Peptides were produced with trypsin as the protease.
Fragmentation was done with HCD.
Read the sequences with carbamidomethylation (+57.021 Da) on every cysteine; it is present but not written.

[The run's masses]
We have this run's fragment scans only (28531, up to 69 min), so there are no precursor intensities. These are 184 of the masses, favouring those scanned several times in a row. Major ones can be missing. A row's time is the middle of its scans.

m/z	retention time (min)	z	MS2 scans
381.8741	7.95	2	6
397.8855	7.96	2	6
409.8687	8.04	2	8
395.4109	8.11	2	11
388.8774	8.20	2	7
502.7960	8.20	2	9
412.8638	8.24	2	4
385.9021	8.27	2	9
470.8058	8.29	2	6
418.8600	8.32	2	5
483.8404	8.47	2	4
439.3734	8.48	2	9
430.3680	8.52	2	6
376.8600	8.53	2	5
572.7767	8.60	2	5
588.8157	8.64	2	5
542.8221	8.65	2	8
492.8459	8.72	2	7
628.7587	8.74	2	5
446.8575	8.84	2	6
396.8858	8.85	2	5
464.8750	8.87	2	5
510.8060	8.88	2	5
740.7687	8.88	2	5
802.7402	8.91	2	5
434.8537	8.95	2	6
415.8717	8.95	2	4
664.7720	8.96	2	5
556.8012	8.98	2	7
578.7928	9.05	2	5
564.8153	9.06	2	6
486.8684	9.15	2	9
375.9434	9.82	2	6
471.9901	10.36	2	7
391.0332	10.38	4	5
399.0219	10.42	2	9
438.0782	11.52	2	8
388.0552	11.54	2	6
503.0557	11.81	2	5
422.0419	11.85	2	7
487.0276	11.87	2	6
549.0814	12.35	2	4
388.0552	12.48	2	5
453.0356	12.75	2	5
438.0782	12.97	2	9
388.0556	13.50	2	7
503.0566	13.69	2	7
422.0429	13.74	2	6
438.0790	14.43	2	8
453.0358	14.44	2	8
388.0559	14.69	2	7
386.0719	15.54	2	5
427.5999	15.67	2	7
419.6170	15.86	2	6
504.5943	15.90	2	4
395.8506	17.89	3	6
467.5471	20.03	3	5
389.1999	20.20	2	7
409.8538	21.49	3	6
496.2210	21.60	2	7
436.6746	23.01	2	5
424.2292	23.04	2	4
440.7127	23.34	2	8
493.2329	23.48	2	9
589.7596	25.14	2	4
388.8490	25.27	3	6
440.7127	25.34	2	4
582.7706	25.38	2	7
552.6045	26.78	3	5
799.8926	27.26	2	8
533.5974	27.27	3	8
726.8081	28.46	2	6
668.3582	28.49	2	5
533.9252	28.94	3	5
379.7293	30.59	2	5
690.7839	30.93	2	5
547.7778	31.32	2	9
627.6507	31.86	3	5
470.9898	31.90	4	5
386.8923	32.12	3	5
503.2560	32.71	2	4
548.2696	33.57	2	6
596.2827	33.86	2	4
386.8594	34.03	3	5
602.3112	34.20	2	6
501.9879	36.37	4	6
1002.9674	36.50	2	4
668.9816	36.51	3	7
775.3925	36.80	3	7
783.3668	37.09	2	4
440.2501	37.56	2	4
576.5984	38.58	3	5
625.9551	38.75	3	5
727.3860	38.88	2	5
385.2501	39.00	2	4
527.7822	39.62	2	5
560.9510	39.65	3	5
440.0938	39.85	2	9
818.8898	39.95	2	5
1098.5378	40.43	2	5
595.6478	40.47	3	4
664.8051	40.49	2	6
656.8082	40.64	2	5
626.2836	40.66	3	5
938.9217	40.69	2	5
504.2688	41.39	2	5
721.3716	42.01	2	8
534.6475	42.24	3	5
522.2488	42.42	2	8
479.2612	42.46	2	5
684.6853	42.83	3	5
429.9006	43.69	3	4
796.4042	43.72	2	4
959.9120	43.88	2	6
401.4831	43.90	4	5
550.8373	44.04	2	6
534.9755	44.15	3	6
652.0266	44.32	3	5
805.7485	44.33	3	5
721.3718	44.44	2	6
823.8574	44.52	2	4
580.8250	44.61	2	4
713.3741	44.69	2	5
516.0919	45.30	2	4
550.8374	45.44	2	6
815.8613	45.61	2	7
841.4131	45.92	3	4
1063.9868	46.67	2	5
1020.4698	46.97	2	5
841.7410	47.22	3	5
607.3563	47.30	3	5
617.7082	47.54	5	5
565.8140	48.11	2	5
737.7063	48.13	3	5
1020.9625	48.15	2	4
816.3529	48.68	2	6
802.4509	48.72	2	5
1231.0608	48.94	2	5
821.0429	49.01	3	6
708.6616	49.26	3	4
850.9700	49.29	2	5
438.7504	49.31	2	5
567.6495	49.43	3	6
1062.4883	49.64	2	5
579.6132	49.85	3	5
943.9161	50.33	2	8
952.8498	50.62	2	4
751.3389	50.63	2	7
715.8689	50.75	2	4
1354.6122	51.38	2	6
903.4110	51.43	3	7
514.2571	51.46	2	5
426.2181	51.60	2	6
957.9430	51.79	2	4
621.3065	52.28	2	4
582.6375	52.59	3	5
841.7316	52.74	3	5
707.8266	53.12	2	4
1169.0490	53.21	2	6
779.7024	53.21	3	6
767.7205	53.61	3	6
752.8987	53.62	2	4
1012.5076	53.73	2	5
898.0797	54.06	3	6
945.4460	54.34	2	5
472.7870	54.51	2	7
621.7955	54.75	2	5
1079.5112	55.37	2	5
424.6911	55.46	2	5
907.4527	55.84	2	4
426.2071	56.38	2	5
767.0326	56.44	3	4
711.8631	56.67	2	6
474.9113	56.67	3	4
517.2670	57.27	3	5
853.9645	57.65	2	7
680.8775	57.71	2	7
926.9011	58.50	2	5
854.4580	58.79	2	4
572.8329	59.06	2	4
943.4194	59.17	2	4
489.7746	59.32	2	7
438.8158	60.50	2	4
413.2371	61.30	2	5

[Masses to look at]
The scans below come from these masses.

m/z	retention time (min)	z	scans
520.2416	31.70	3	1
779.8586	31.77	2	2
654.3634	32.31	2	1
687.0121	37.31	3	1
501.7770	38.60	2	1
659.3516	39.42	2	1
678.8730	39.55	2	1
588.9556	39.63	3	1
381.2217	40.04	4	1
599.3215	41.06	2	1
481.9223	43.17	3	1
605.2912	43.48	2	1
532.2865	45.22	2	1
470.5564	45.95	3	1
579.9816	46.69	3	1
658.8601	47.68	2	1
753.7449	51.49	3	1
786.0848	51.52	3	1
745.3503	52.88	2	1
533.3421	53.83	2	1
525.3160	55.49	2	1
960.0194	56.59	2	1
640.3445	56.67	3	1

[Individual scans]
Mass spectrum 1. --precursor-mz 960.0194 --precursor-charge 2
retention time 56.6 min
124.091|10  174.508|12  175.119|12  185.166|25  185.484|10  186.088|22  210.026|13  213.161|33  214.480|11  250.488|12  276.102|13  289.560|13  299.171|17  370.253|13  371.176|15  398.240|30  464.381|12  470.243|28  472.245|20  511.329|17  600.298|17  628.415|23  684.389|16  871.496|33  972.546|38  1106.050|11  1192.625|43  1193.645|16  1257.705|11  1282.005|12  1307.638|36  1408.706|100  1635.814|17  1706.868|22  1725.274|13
Interpretation: VIANITDGYTGADLAGLVR (99%)
Interpreted peaks: y1 (175.12), a2 (185.17), internal AN (186.09), b2 (213.16), internal IAN (299.17), b4 (398.24), b5 (511.33), y6 (628.42), y9 (871.50), y10 (972.55), y12 (1192.63), y13 (1307.64), y14 (1408.71), y16 (1635.81), y17 (1706.87)

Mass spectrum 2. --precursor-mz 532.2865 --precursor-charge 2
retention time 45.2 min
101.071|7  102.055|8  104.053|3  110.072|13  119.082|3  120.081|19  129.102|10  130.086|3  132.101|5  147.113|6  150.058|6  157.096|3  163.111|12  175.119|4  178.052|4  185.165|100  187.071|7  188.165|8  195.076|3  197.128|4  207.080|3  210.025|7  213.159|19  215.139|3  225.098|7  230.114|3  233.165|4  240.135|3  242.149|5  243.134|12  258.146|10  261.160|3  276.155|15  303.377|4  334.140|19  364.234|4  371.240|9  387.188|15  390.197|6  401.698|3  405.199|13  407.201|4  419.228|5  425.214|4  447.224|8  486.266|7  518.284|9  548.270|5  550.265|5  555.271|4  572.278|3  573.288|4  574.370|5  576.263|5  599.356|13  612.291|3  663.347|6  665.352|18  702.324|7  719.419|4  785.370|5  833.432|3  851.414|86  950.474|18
Interpretation: LVGEFLEEK (99%)
Interpreted peaks: imm. E (102.06), imm. F (120.08), y1-H2O (129.10), y1-NH3 (130.09), y1 (147.11), internal VG (157.10), a2 (185.17), internal GE (187.07), b2 (213.16), internal LE-CO (215.14), internal FL-CO (233.17), internal LE (243.13), y2-H2O (258.15), internal FL (261.16), y2 (276.16), internal GEF (334.14), y3-H2O (387.19), y3 (405.20), internal GEFL (447.22), y4 (518.28), y5 (665.35), y7 (851.41), y8 (950.47)
Probably mixed in: LIHLQNNVLDIM(+15.99)R (3+), giving y1 (175.12), b3 (364.23), y4 (550.27), y5 (663.35), b6 (719.42)

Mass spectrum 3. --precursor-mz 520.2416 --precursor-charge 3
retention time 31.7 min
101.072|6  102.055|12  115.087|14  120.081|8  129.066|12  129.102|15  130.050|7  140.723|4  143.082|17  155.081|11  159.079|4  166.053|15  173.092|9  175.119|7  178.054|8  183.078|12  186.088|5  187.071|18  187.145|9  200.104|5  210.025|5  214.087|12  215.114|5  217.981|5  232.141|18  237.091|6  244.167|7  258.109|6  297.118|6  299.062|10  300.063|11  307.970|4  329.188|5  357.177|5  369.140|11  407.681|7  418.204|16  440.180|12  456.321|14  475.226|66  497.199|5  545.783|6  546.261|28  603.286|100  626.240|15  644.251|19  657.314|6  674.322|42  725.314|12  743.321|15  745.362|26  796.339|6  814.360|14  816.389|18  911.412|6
Interpretation: EAEGAGEVAAAGAGGEGR (99%)
Interpreted peaks: internal GA-CO (101.07), a1 (102.06), internal AA-CO (115.09), internal GA (129.07), internal AA (143.08), a2 (173.09), y1 (175.12), b2-H2O (183.08), internal GAG (186.09), internal EG (187.07), internal AAG (200.10), y2-NH3 (215.11), y2 (232.14), internal AEG (258.11), internal AGEV (357.18), b4-H2O (369.14), y4 (418.20), b5-H2O (440.18), y5 (475.23), b6-H2O (497.20), y6 (546.26), y7 (603.29), b7-H2O (626.24), b7 (644.25), y8 (674.32), b8-H2O (725.31), b8 (743.32), y9 (745.36), b9-H2O (796.34), b9 (814.36), y10 (816.39)

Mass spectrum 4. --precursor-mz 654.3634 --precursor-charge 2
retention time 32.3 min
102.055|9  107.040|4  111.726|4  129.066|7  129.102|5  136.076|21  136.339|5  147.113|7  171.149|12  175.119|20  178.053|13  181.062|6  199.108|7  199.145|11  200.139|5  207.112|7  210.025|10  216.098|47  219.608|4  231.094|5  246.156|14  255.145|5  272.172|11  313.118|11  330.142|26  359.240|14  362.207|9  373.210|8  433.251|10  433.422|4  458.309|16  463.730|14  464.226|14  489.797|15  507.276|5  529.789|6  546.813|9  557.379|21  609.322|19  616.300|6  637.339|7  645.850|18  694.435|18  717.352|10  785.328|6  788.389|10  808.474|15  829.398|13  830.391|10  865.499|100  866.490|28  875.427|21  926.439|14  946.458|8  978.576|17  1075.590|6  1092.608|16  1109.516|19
Interpretation: TNNLGNHVVIAR (99%)
Interpreted peaks: internal VV-CO (171.15), y1 (175.12), internal VV (199.15), b2 (216.10), y2 (246.16), b3-NH3 (313.12), b3 (330.14), y3 (359.24), y8++ (433.25), y4 (458.31), y9++ (489.80), y10++ (546.81), y5 (557.38), p-NH3++ (645.85), y6 (694.44), y7 (808.47), y8 (865.50), y9 (978.58), y10-NH3 (1075.59), y10 (1092.61)

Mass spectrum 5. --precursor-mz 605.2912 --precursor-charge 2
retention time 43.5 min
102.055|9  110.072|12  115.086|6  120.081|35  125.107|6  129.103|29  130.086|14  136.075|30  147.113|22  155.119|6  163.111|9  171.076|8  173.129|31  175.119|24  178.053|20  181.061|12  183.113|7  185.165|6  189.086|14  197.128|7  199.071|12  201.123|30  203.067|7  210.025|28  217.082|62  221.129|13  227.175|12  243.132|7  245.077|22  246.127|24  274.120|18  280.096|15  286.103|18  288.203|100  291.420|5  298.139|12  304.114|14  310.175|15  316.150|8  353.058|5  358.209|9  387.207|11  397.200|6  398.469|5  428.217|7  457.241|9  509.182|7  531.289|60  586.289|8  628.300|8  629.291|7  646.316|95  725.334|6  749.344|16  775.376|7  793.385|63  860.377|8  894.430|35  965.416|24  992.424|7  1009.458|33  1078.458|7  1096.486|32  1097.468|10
Interpretation: LSDTFN(+0.98)GADLR (99%)
Interpreted peaks: imm. F (120.08), a2 (173.13), y1 (175.12), b2-H2O (183.11), internal DT-CO (189.09), internal DT-H2O (199.07), b2 (201.12), internal SD (203.07), internal DT (217.08), internal SDT-H2O (286.10), y2 (288.20), b3-H2O (298.14), internal SDT (304.11), b3 (316.15), y4-NH3 (457.24), y5 (531.29), y6-H2O (628.30), y6-NH3 (629.29), y6 (646.32), y7-H2O (775.38), y7 (793.39), y8 (894.43), y9-NH3 (992.42), y9 (1009.46), y10 (1096.49)

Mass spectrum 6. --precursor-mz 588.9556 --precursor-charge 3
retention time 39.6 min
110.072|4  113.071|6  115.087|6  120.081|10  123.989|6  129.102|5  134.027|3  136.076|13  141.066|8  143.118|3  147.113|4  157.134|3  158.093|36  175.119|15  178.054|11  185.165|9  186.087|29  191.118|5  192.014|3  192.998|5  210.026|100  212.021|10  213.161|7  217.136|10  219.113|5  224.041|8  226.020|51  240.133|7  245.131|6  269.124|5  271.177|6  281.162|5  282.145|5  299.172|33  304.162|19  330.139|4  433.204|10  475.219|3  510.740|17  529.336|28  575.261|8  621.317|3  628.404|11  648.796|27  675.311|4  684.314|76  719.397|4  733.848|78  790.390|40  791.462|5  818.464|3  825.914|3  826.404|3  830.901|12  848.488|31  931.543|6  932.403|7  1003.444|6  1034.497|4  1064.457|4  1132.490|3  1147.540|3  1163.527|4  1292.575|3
Interpretation: NALVAFEAGTSRDEER (99%)
Interpreted peaks: imm. F (120.08), a2 (158.09), y1 (175.12), internal LV-CO (185.17), b2 (186.09), internal AF-CO (191.12), internal LV (213.16), internal AF (219.11), a3 (271.18), b3-H2O (281.16), b3-NH3 (282.15), b3 (299.17), y2 (304.16), y3 (433.20), y8++ (475.22), y9++ (510.74), y10++ (575.26), y11++ (648.80), y12-H2O++ (675.31), y12++ (684.31), y13++ (733.85), y14++ (790.39), y15++ (825.91), y8-NH3 (932.40), y9-NH3 (1003.44), y10-NH3 (1132.49)

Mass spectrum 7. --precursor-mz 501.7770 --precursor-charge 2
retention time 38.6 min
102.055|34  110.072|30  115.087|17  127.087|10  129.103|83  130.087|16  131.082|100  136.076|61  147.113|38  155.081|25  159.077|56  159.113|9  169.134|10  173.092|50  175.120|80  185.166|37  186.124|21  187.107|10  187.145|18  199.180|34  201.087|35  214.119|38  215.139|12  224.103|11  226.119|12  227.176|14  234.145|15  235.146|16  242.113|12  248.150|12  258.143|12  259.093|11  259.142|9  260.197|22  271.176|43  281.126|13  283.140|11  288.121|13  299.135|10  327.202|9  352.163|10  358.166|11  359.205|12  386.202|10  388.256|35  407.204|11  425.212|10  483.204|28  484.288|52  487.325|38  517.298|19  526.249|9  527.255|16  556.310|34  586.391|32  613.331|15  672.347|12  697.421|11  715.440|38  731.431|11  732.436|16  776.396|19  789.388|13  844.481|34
Interpretation: SAEEVVGALK (98%)
Interpreted peaks: imm. E (102.06), y1-H2O (129.10), y1-NH3 (130.09), a2 (131.08), y1 (147.11), b2 (159.08), y2 (260.20), b3 (288.12), internal VVGA (327.20), y4 (388.26), y5 (487.33), y6 (586.39), y7-H2O (697.42), y7 (715.44), y8 (844.48)

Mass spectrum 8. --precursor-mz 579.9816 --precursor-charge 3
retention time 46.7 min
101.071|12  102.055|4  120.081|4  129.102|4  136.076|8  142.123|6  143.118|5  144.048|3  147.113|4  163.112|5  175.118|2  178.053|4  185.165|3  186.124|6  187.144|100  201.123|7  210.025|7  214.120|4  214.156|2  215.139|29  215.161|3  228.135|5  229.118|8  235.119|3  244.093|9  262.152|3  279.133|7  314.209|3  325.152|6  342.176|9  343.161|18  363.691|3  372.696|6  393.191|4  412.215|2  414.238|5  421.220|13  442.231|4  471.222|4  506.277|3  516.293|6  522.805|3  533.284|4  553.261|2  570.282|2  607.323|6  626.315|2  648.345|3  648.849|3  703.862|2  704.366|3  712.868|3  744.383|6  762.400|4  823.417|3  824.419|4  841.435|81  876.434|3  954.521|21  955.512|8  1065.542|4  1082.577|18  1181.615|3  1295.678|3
Interpretation: TIVENVQLPHTLMSR (99%)
Interpreted peaks: imm. Q (101.07), imm. E (102.06), y1 (175.12), internal NV-CO (186.12), a2 (187.14), internal VE-CO (201.12), internal NV (214.12), b2 (215.14), internal VQ (228.14), internal VE (229.12), internal PH (235.12), internal EN (244.09), y2 (262.15), b3 (314.21), internal VEN-H2O (325.15), internal NVQ (342.18), internal VEN (343.16), y6-H2O++ (363.69), y6++ (372.70), y3 (393.19), y7-H2O++ (412.22), y7++ (421.22), internal VENV (442.23), internal ENVQ (471.22), y4 (506.28), y9-NH3++ (533.28), y5 (607.32), y11++ (648.35), y11++ isotope (648.85), y12-H2O++ (703.86), y12-NH3++ (704.37), y12++ (712.87), y6 (744.38), y13++ (762.40), y7-H2O (823.42), y7-NH3 (824.42), y7 (841.44), y8 (954.52), y9-NH3 (1065.54), y9 (1082.58), y11 (1295.68)

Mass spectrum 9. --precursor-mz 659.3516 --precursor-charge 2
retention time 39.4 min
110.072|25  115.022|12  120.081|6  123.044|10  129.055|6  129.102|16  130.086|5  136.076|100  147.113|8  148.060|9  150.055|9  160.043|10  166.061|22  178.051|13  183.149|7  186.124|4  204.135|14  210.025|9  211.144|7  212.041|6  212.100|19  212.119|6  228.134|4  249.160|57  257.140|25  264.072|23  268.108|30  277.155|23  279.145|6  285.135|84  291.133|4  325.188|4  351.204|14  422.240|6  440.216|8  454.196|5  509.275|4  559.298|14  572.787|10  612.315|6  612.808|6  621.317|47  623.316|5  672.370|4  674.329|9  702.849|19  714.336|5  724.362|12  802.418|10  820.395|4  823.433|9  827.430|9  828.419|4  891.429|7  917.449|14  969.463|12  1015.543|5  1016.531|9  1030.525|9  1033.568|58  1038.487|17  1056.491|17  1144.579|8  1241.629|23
Interpretation: FHPLVTNFTNK (99%)
Interpreted peaks: imm. H (110.07), imm. F (120.08), y1-H2O (129.10), y1-NH3 (130.09), y1 (147.11), a2 (257.14), b2 (285.14), y4 (509.28), y5 (623.32), internal PLVTNF (672.37), y6 (724.36), y7 (823.43), y9 (1033.57)

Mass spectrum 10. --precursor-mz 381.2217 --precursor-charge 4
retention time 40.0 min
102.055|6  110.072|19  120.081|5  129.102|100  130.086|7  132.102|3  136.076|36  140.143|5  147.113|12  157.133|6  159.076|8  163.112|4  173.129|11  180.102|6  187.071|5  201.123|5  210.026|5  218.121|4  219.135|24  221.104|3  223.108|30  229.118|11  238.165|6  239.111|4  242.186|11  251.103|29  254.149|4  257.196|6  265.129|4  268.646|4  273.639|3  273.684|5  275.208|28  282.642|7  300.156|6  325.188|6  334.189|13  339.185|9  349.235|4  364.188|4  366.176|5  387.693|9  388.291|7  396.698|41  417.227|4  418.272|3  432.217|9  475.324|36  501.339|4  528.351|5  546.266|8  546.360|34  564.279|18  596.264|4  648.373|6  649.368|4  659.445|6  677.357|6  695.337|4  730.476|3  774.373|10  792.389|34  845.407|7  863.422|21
Interpretation: PVHTELDALASLKK (99%)
Interpreted peaks: imm. E (102.06), imm. H (110.07), y1-H2O (129.10), y1-NH3 (130.09), y1 (147.11), internal AS (159.08), internal SL-CO (173.13), internal DA (187.07), internal SL (201.12), b4++ (218.12), internal LD (229.12), y4++ (238.17), internal LK (242.19), y2-H2O (257.20), b5-H2O++ (273.64), y5++ (273.68), y2 (275.21), b5++ (282.64), internal LDA (300.16), b3 (334.19), b6++ (339.19), b7-H2O++ (387.69), y3 (388.29), b7++ (396.70), b4-H2O (417.23), b8++ (432.22), y4 (475.32), y5-H2O (528.35), b5-H2O (546.27), y5 (546.36), b5 (564.28), a6 (649.37), y6 (659.45), b6 (677.36), y7 (730.48), b7-H2O (774.37), b7 (792.39), b8-H2O (845.41), b8 (863.42)

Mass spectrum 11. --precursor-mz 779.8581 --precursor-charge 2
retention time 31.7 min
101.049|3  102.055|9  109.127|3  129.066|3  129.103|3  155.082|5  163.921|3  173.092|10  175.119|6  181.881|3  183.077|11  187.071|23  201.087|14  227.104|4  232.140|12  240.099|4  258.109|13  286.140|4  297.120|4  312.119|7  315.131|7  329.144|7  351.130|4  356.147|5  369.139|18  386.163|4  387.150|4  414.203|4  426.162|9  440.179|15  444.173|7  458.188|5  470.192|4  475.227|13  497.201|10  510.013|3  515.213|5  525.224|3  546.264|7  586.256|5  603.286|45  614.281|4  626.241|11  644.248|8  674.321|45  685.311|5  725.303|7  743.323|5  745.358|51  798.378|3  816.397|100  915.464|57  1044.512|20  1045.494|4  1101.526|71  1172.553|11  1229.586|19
The same neutral mass as scan 3, in a different charge state and at about the same time. The peaks in common include that scan's y1, y2, y5, y6, y7, y8, y9 and y10.
Interpretation: EAEGAGEVAAAGAGGEGR (99%)
Interpreted peaks: a1 (102.06), internal GA (129.07), a2 (173.09), y1 (175.12), b2-H2O (183.08), internal EG (187.07), b2 (201.09), y2 (232.14), internal AEG-H2O (240.10), internal AEG (258.11), internal GEV (286.14), b3-H2O (312.12), internal EGAG (315.13), internal AEGA (329.14), b4-H2O (369.14), b4 (387.15), b5-H2O (440.18), b5 (458.19), y5 (475.23), b6-H2O (497.20), b6 (515.21), y6 (546.26), y7-NH3 (586.26), y7 (603.29), b7-H2O (626.24), b7 (644.25), y8 (674.32), b8-H2O (725.30), b8 (743.32), y9 (745.36), y10-H2O (798.38), y10 (816.40), y11 (915.46), y12 (1044.51), y13 (1101.53), y14 (1172.55), y15 (1229.59)

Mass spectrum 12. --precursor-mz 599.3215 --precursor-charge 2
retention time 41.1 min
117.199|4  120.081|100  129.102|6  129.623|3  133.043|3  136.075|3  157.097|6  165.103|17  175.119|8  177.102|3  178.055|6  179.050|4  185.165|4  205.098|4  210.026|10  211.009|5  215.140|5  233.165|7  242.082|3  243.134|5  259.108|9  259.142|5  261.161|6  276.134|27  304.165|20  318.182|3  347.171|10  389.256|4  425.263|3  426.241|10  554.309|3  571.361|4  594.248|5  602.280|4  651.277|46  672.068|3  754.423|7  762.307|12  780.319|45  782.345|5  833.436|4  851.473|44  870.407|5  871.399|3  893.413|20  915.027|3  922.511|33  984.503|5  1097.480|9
Interpretation: FQAPSLELHR (99%)
Interpreted peaks: imm. F (120.08), y1 (175.12), internal LE-CO (215.14), internal LE (243.13), b2-NH3 (259.11), b2 (276.13), b3 (347.17), y3 (425.26), y7++ (426.24), y4 (554.31), y6 (754.42), y7 (851.47), y8 (922.51)

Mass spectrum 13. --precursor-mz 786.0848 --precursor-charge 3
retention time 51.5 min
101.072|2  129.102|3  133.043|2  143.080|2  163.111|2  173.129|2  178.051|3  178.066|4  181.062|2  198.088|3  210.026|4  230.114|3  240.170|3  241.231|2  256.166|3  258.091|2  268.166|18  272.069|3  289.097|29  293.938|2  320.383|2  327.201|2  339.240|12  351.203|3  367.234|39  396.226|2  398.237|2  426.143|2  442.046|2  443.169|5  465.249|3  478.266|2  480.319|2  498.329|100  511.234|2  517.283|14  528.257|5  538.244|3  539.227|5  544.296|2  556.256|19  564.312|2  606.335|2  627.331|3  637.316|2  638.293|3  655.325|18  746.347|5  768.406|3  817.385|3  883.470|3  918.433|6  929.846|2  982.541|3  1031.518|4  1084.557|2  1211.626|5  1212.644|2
Interpretation: AAIAAKPEMVTQILTAGGDPCIK via the M+1 peak (90%)
Interpreted peaks: imm. Q (101.07), y1-H2O (129.10), imm. C(cam) (133.04), b2 (143.08), b3 (256.17), b4 (327.20), b5 (398.24), y4 (517.28), b12++ (606.34), y7 (746.35), y8 (817.39), b9 (883.47), y9 (918.43), b10 (982.54), y10 (1031.52), b12 (1211.63)

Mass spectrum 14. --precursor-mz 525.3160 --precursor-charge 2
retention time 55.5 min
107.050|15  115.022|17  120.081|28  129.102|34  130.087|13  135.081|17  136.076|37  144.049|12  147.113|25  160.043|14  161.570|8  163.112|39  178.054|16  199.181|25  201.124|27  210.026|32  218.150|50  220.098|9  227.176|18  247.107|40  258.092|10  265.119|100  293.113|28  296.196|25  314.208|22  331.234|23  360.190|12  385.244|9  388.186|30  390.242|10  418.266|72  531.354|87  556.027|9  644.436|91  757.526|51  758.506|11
Interpretation: EYLLLSLAK (99%)
Interpreted peaks: y1-H2O (129.10), y1-NH3 (130.09), imm. Y (136.08), y1 (147.11), internal LL-CO (199.18), y2-NH3 (201.12), y2 (218.15), internal LL (227.18), a2 (265.12), b2 (293.11), y3-NH3 (314.21), y3 (331.23), internal LSLA (385.24), b3-H2O (388.19), internal YLL (390.24), y4 (418.27), y5 (531.35), y6 (644.44), y7 (757.53)

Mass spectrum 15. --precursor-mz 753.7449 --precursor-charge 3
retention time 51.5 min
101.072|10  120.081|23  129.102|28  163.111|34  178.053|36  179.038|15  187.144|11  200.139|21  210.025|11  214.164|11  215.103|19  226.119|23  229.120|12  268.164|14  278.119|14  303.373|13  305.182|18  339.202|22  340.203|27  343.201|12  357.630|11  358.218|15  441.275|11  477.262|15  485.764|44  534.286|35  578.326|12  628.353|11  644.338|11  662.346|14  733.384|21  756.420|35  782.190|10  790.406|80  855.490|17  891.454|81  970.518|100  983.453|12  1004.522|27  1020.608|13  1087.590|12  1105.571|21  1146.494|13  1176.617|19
Interpretation: NLKADTIVDIATLTGAQGTATGK (99%)
Interpreted peaks: imm. Q (101.07), y1-H2O (129.10), a2 (200.14), internal VD (215.10), internal DI (229.12), y3 (305.18), b3-NH3 (339.20), y5 (477.26), b9++ (485.76), y6 (534.29), b12++ (628.35), y7-H2O (644.34), y7 (662.35), y8 (733.38), b7 (756.42), y9 (790.41), b8 (855.49), y10 (891.45), b9 (970.52), y11 (1004.52), y12-H2O (1087.59), y12 (1105.57), y13 (1176.62)

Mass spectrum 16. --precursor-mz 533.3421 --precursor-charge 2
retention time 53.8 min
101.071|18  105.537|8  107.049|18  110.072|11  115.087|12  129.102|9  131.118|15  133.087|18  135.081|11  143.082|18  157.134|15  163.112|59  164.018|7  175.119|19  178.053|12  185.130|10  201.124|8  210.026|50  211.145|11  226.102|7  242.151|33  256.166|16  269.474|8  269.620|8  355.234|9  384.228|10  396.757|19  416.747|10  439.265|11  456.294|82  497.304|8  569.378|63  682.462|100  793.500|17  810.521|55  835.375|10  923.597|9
Interpretation: AALQLLPALR (99%)
Interpreted peaks: imm. Q (101.07), a2 (115.09), b2 (143.08), internal AL-CO (157.13), y1 (175.12), internal AL (185.13), internal LP (211.15), internal LQ (242.15), b3 (256.17), internal LQL (355.23), b4 (384.23), y4-NH3 (439.27), y4 (456.29), b5 (497.30), y5 (569.38), y6 (682.46), y7-NH3 (793.50), y7 (810.52), y8 (923.60)

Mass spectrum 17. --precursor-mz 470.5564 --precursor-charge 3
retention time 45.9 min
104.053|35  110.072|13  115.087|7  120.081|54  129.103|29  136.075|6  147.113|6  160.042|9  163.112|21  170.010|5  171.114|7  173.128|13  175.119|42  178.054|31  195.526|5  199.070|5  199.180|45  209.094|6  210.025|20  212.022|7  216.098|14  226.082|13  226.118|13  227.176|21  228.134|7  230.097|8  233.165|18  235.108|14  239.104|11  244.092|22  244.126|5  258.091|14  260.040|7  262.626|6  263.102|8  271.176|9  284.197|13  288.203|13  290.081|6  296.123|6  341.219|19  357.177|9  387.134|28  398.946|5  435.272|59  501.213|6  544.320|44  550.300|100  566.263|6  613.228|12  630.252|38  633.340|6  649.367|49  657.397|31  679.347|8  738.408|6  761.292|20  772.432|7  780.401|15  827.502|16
Interpretation: DKPCEMVDFIR (99%)
Interpreted peaks: imm. M (104.05), imm. F (120.08), y1 (175.12), b2-H2O (226.12), internal PC-CO (230.10), internal DF-CO (235.11), b2 (244.13), internal PC (258.09), internal DF (263.10), y2-NH3 (271.18), y2 (288.20), internal CE (290.08), internal PCE (387.13), y3 (435.27), b4 (501.21), y4 (550.30), b5-NH3 (613.23), b5 (630.25), y5 (649.37), b6 (761.29), y6 (780.40)

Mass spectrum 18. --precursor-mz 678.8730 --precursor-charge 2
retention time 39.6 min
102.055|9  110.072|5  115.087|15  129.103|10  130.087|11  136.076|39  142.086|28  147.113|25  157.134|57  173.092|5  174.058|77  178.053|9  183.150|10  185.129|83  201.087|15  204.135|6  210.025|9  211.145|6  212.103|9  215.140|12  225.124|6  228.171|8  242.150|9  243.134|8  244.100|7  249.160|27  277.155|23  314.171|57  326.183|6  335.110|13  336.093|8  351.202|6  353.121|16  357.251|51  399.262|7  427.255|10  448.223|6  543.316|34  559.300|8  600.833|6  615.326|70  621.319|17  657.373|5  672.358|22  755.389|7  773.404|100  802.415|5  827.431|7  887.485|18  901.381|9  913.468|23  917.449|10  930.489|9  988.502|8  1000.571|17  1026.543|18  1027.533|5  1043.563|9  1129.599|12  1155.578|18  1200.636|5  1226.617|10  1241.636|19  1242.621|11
Interpretation: LAELR(+0.98)TEGEPIK (90%)
Interpreted peaks: imm. E (102.06), y1-H2O (129.10), y1-NH3 (130.09), y1 (147.11), a2 (157.13), internal AE-CO (173.09), internal PI-CO (183.15), b2 (185.13), internal AE (201.09), internal PI (211.15), internal EL-CO (215.14), internal EL-H2O (225.12), internal EL (243.13), b3 (314.17), y3 (357.25), a4 (399.26), b4 (427.26), y5 (543.32), y6 (672.36), y7-H2O (755.39), y7 (773.40), y8-NH3 (913.47), y8 (930.49), y9-NH3 (1026.54), y11-NH3 (1226.62)

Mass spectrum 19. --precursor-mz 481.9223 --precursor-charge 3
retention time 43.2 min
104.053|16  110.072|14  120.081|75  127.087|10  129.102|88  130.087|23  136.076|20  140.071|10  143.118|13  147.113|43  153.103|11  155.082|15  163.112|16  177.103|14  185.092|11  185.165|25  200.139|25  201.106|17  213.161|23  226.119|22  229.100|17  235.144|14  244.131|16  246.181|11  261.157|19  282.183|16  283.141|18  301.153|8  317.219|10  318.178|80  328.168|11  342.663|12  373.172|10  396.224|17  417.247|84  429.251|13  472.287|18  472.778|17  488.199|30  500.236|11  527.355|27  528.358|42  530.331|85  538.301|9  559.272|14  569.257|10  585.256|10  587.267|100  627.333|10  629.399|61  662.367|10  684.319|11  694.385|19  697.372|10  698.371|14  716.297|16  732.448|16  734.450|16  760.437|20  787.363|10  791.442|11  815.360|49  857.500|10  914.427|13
Interpretation: DKEDVPMVLVGNK (99%)
Interpreted peaks: imm. M (104.05), y1-H2O (129.10), y1-NH3 (130.09), y1 (147.11), internal VL-CO (185.17), internal PM-CO (201.11), internal VL (213.16), b2-H2O (226.12), internal PM (229.10), b2 (244.13), y2 (261.16), y3-NH3 (301.15), y3 (318.18), internal VPM (328.17), b6++ (342.66), b3 (373.17), y4 (417.25), y8++ (429.25), b4 (488.20), y5 (530.33), a5 (559.27), b5-H2O (569.26), b5 (587.27), y6 (629.40), b6 (684.32), y7 (760.44), a7 (787.36), b7 (815.36), y8 (857.50), b8 (914.43)

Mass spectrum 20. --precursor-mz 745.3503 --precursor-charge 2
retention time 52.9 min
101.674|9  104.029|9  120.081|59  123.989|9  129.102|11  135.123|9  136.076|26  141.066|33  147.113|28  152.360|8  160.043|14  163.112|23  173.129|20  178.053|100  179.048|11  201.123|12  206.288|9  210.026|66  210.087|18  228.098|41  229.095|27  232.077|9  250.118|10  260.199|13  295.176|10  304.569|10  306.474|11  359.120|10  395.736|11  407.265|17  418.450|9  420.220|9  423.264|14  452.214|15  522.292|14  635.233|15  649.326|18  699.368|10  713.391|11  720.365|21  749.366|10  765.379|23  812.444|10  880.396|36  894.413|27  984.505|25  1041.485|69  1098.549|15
Interpretation: GGNYNGDLFEYIK (99%)
Interpreted peaks: imm. F (120.08), y1-H2O (129.10), imm. Y (136.08), y1 (147.11), b3 (229.10), y2 (260.20), y3 (423.26), y5 (699.37), y6 (812.44), y8 (984.51), y9 (1098.55)

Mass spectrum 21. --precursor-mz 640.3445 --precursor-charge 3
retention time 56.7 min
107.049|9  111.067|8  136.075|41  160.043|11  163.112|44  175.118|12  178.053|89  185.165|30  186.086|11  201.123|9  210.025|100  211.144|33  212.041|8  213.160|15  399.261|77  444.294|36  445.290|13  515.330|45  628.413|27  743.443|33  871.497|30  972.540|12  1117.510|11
The same neutral mass as scan 1, at another charge and at about the same time. Recurring here: that scan's b2, y1, y6, y9 and y10.
Interpretation: VIANITDGYTGADLAGLVR (90%)
Interpreted peaks: imm. Y (136.08), y1 (175.12), a2 (185.17), b2 (213.16), y4 (444.29), y5 (515.33), y6 (628.41), y7 (743.44), y9 (871.50), y10 (972.54)

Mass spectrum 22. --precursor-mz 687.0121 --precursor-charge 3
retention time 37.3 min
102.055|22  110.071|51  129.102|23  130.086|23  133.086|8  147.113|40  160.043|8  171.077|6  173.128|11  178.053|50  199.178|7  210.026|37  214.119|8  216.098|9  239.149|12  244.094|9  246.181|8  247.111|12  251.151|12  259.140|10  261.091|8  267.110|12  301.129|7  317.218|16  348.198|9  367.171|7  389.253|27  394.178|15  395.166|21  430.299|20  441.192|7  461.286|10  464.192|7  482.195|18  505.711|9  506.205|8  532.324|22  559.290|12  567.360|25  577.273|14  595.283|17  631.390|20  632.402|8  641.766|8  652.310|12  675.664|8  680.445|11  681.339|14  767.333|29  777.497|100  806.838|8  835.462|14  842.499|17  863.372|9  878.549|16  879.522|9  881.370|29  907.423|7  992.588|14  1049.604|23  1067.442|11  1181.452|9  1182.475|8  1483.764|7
Interpretation: GAEHSIGDNEGNTPLHLAVK (99%)
Interpreted peaks: imm. E (102.06), imm. H (110.07), y1-H2O (129.10), y1-NH3 (130.09), y1 (147.11), internal NT (216.10), internal NE (244.09), y2 (246.18), internal LH (251.15), internal EH (267.11), y3 (317.22), a4 (367.17), y7++ (389.25), b4 (395.17), y4 (430.30), b9++ (441.19), internal PLHL (461.29), b5-H2O (464.19), b5 (482.20), b10++ (505.71), internal PLHLA (532.32), y5 (567.36), b6-H2O (577.27), b6 (595.28), internal PLHLAV (631.39), b13++ (641.77), b7 (652.31), y6 (680.45), p-NH3+++ (681.34), b8 (767.33), y7 (777.50), b16-NH3++ (806.84), b9-H2O (863.37), y8 (878.55), b9 (881.37), b18++ (907.42), y9 (992.59), y10 (1049.60), b11 (1067.44)

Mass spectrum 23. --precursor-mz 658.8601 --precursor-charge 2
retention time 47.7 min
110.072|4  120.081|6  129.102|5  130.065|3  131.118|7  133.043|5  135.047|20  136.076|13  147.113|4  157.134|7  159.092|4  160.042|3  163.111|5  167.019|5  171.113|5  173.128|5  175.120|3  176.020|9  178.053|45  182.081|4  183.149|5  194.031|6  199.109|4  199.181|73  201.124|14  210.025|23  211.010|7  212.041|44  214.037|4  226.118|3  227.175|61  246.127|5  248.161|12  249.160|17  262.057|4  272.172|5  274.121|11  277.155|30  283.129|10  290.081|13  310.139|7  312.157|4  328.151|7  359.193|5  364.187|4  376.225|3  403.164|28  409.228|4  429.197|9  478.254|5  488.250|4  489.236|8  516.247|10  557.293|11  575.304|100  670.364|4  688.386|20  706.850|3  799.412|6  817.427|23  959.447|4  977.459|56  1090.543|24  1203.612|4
Interpretation: LLICEIPTETK (99%)
Interpreted peaks: y1-H2O (129.10), imm. C(cam) (133.04), y1 (147.11), internal PT-CO (171.11), internal PT (199.11), a2 (199.18), b2 (227.18), internal IC-CO (246.13), y2 (248.16), internal IC (274.12), internal CE (290.08), internal PTE-H2O (310.14), internal PTE (328.15), y3-H2O (359.19), internal ICE (403.16), internal PTET (429.20), y4 (478.25), y8++ (489.24), internal LICE (516.25), y5-H2O (557.29), y5 (575.30), y6 (688.39), y7-H2O (799.41), y7 (817.43), y8-H2O (959.45), y8 (977.46), y9 (1090.54)

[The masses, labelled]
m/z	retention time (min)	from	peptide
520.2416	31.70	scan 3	EAEGAGEVAAAGAGGEGR
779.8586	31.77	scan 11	EAEGAGEVAAAGAGGEGR
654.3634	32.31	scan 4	TNNLGNHVVIAR
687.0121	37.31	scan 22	GAEHSIGDNEGNTPLHLAVK
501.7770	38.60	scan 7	SAEEVVGALK
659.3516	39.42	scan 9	FHPLVTNFTNK
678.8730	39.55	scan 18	LAELR(+0.98)TEGEPIK
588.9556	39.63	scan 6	NALVAFEAGTSRDEER
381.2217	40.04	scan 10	PVHTELDALASLKK
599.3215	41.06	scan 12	FQAPSLELHR
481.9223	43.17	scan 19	DKEDVPMVLVGNK
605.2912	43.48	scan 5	LSDTFN(+0.98)GADLR
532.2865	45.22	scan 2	LVGEFLEEK
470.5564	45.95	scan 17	DKPCEMVDFIR
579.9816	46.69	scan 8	TIVENVQLPHTLMSR
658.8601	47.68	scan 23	LLICEIPTETK
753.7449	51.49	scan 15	NLKADTIVDIATLTGAQGTATGK
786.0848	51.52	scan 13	AAIAAKPEMVTQILTAGGDPCIK via the M+1 peak
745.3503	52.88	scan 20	GGNYNGDLFEYIK
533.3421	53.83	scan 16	AALQLLPALR
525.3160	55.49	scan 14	EYLLLSLAK
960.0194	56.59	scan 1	VIANITDGYTGADLAGLVR
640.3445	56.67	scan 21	VIANITDGYTGADLAGLVR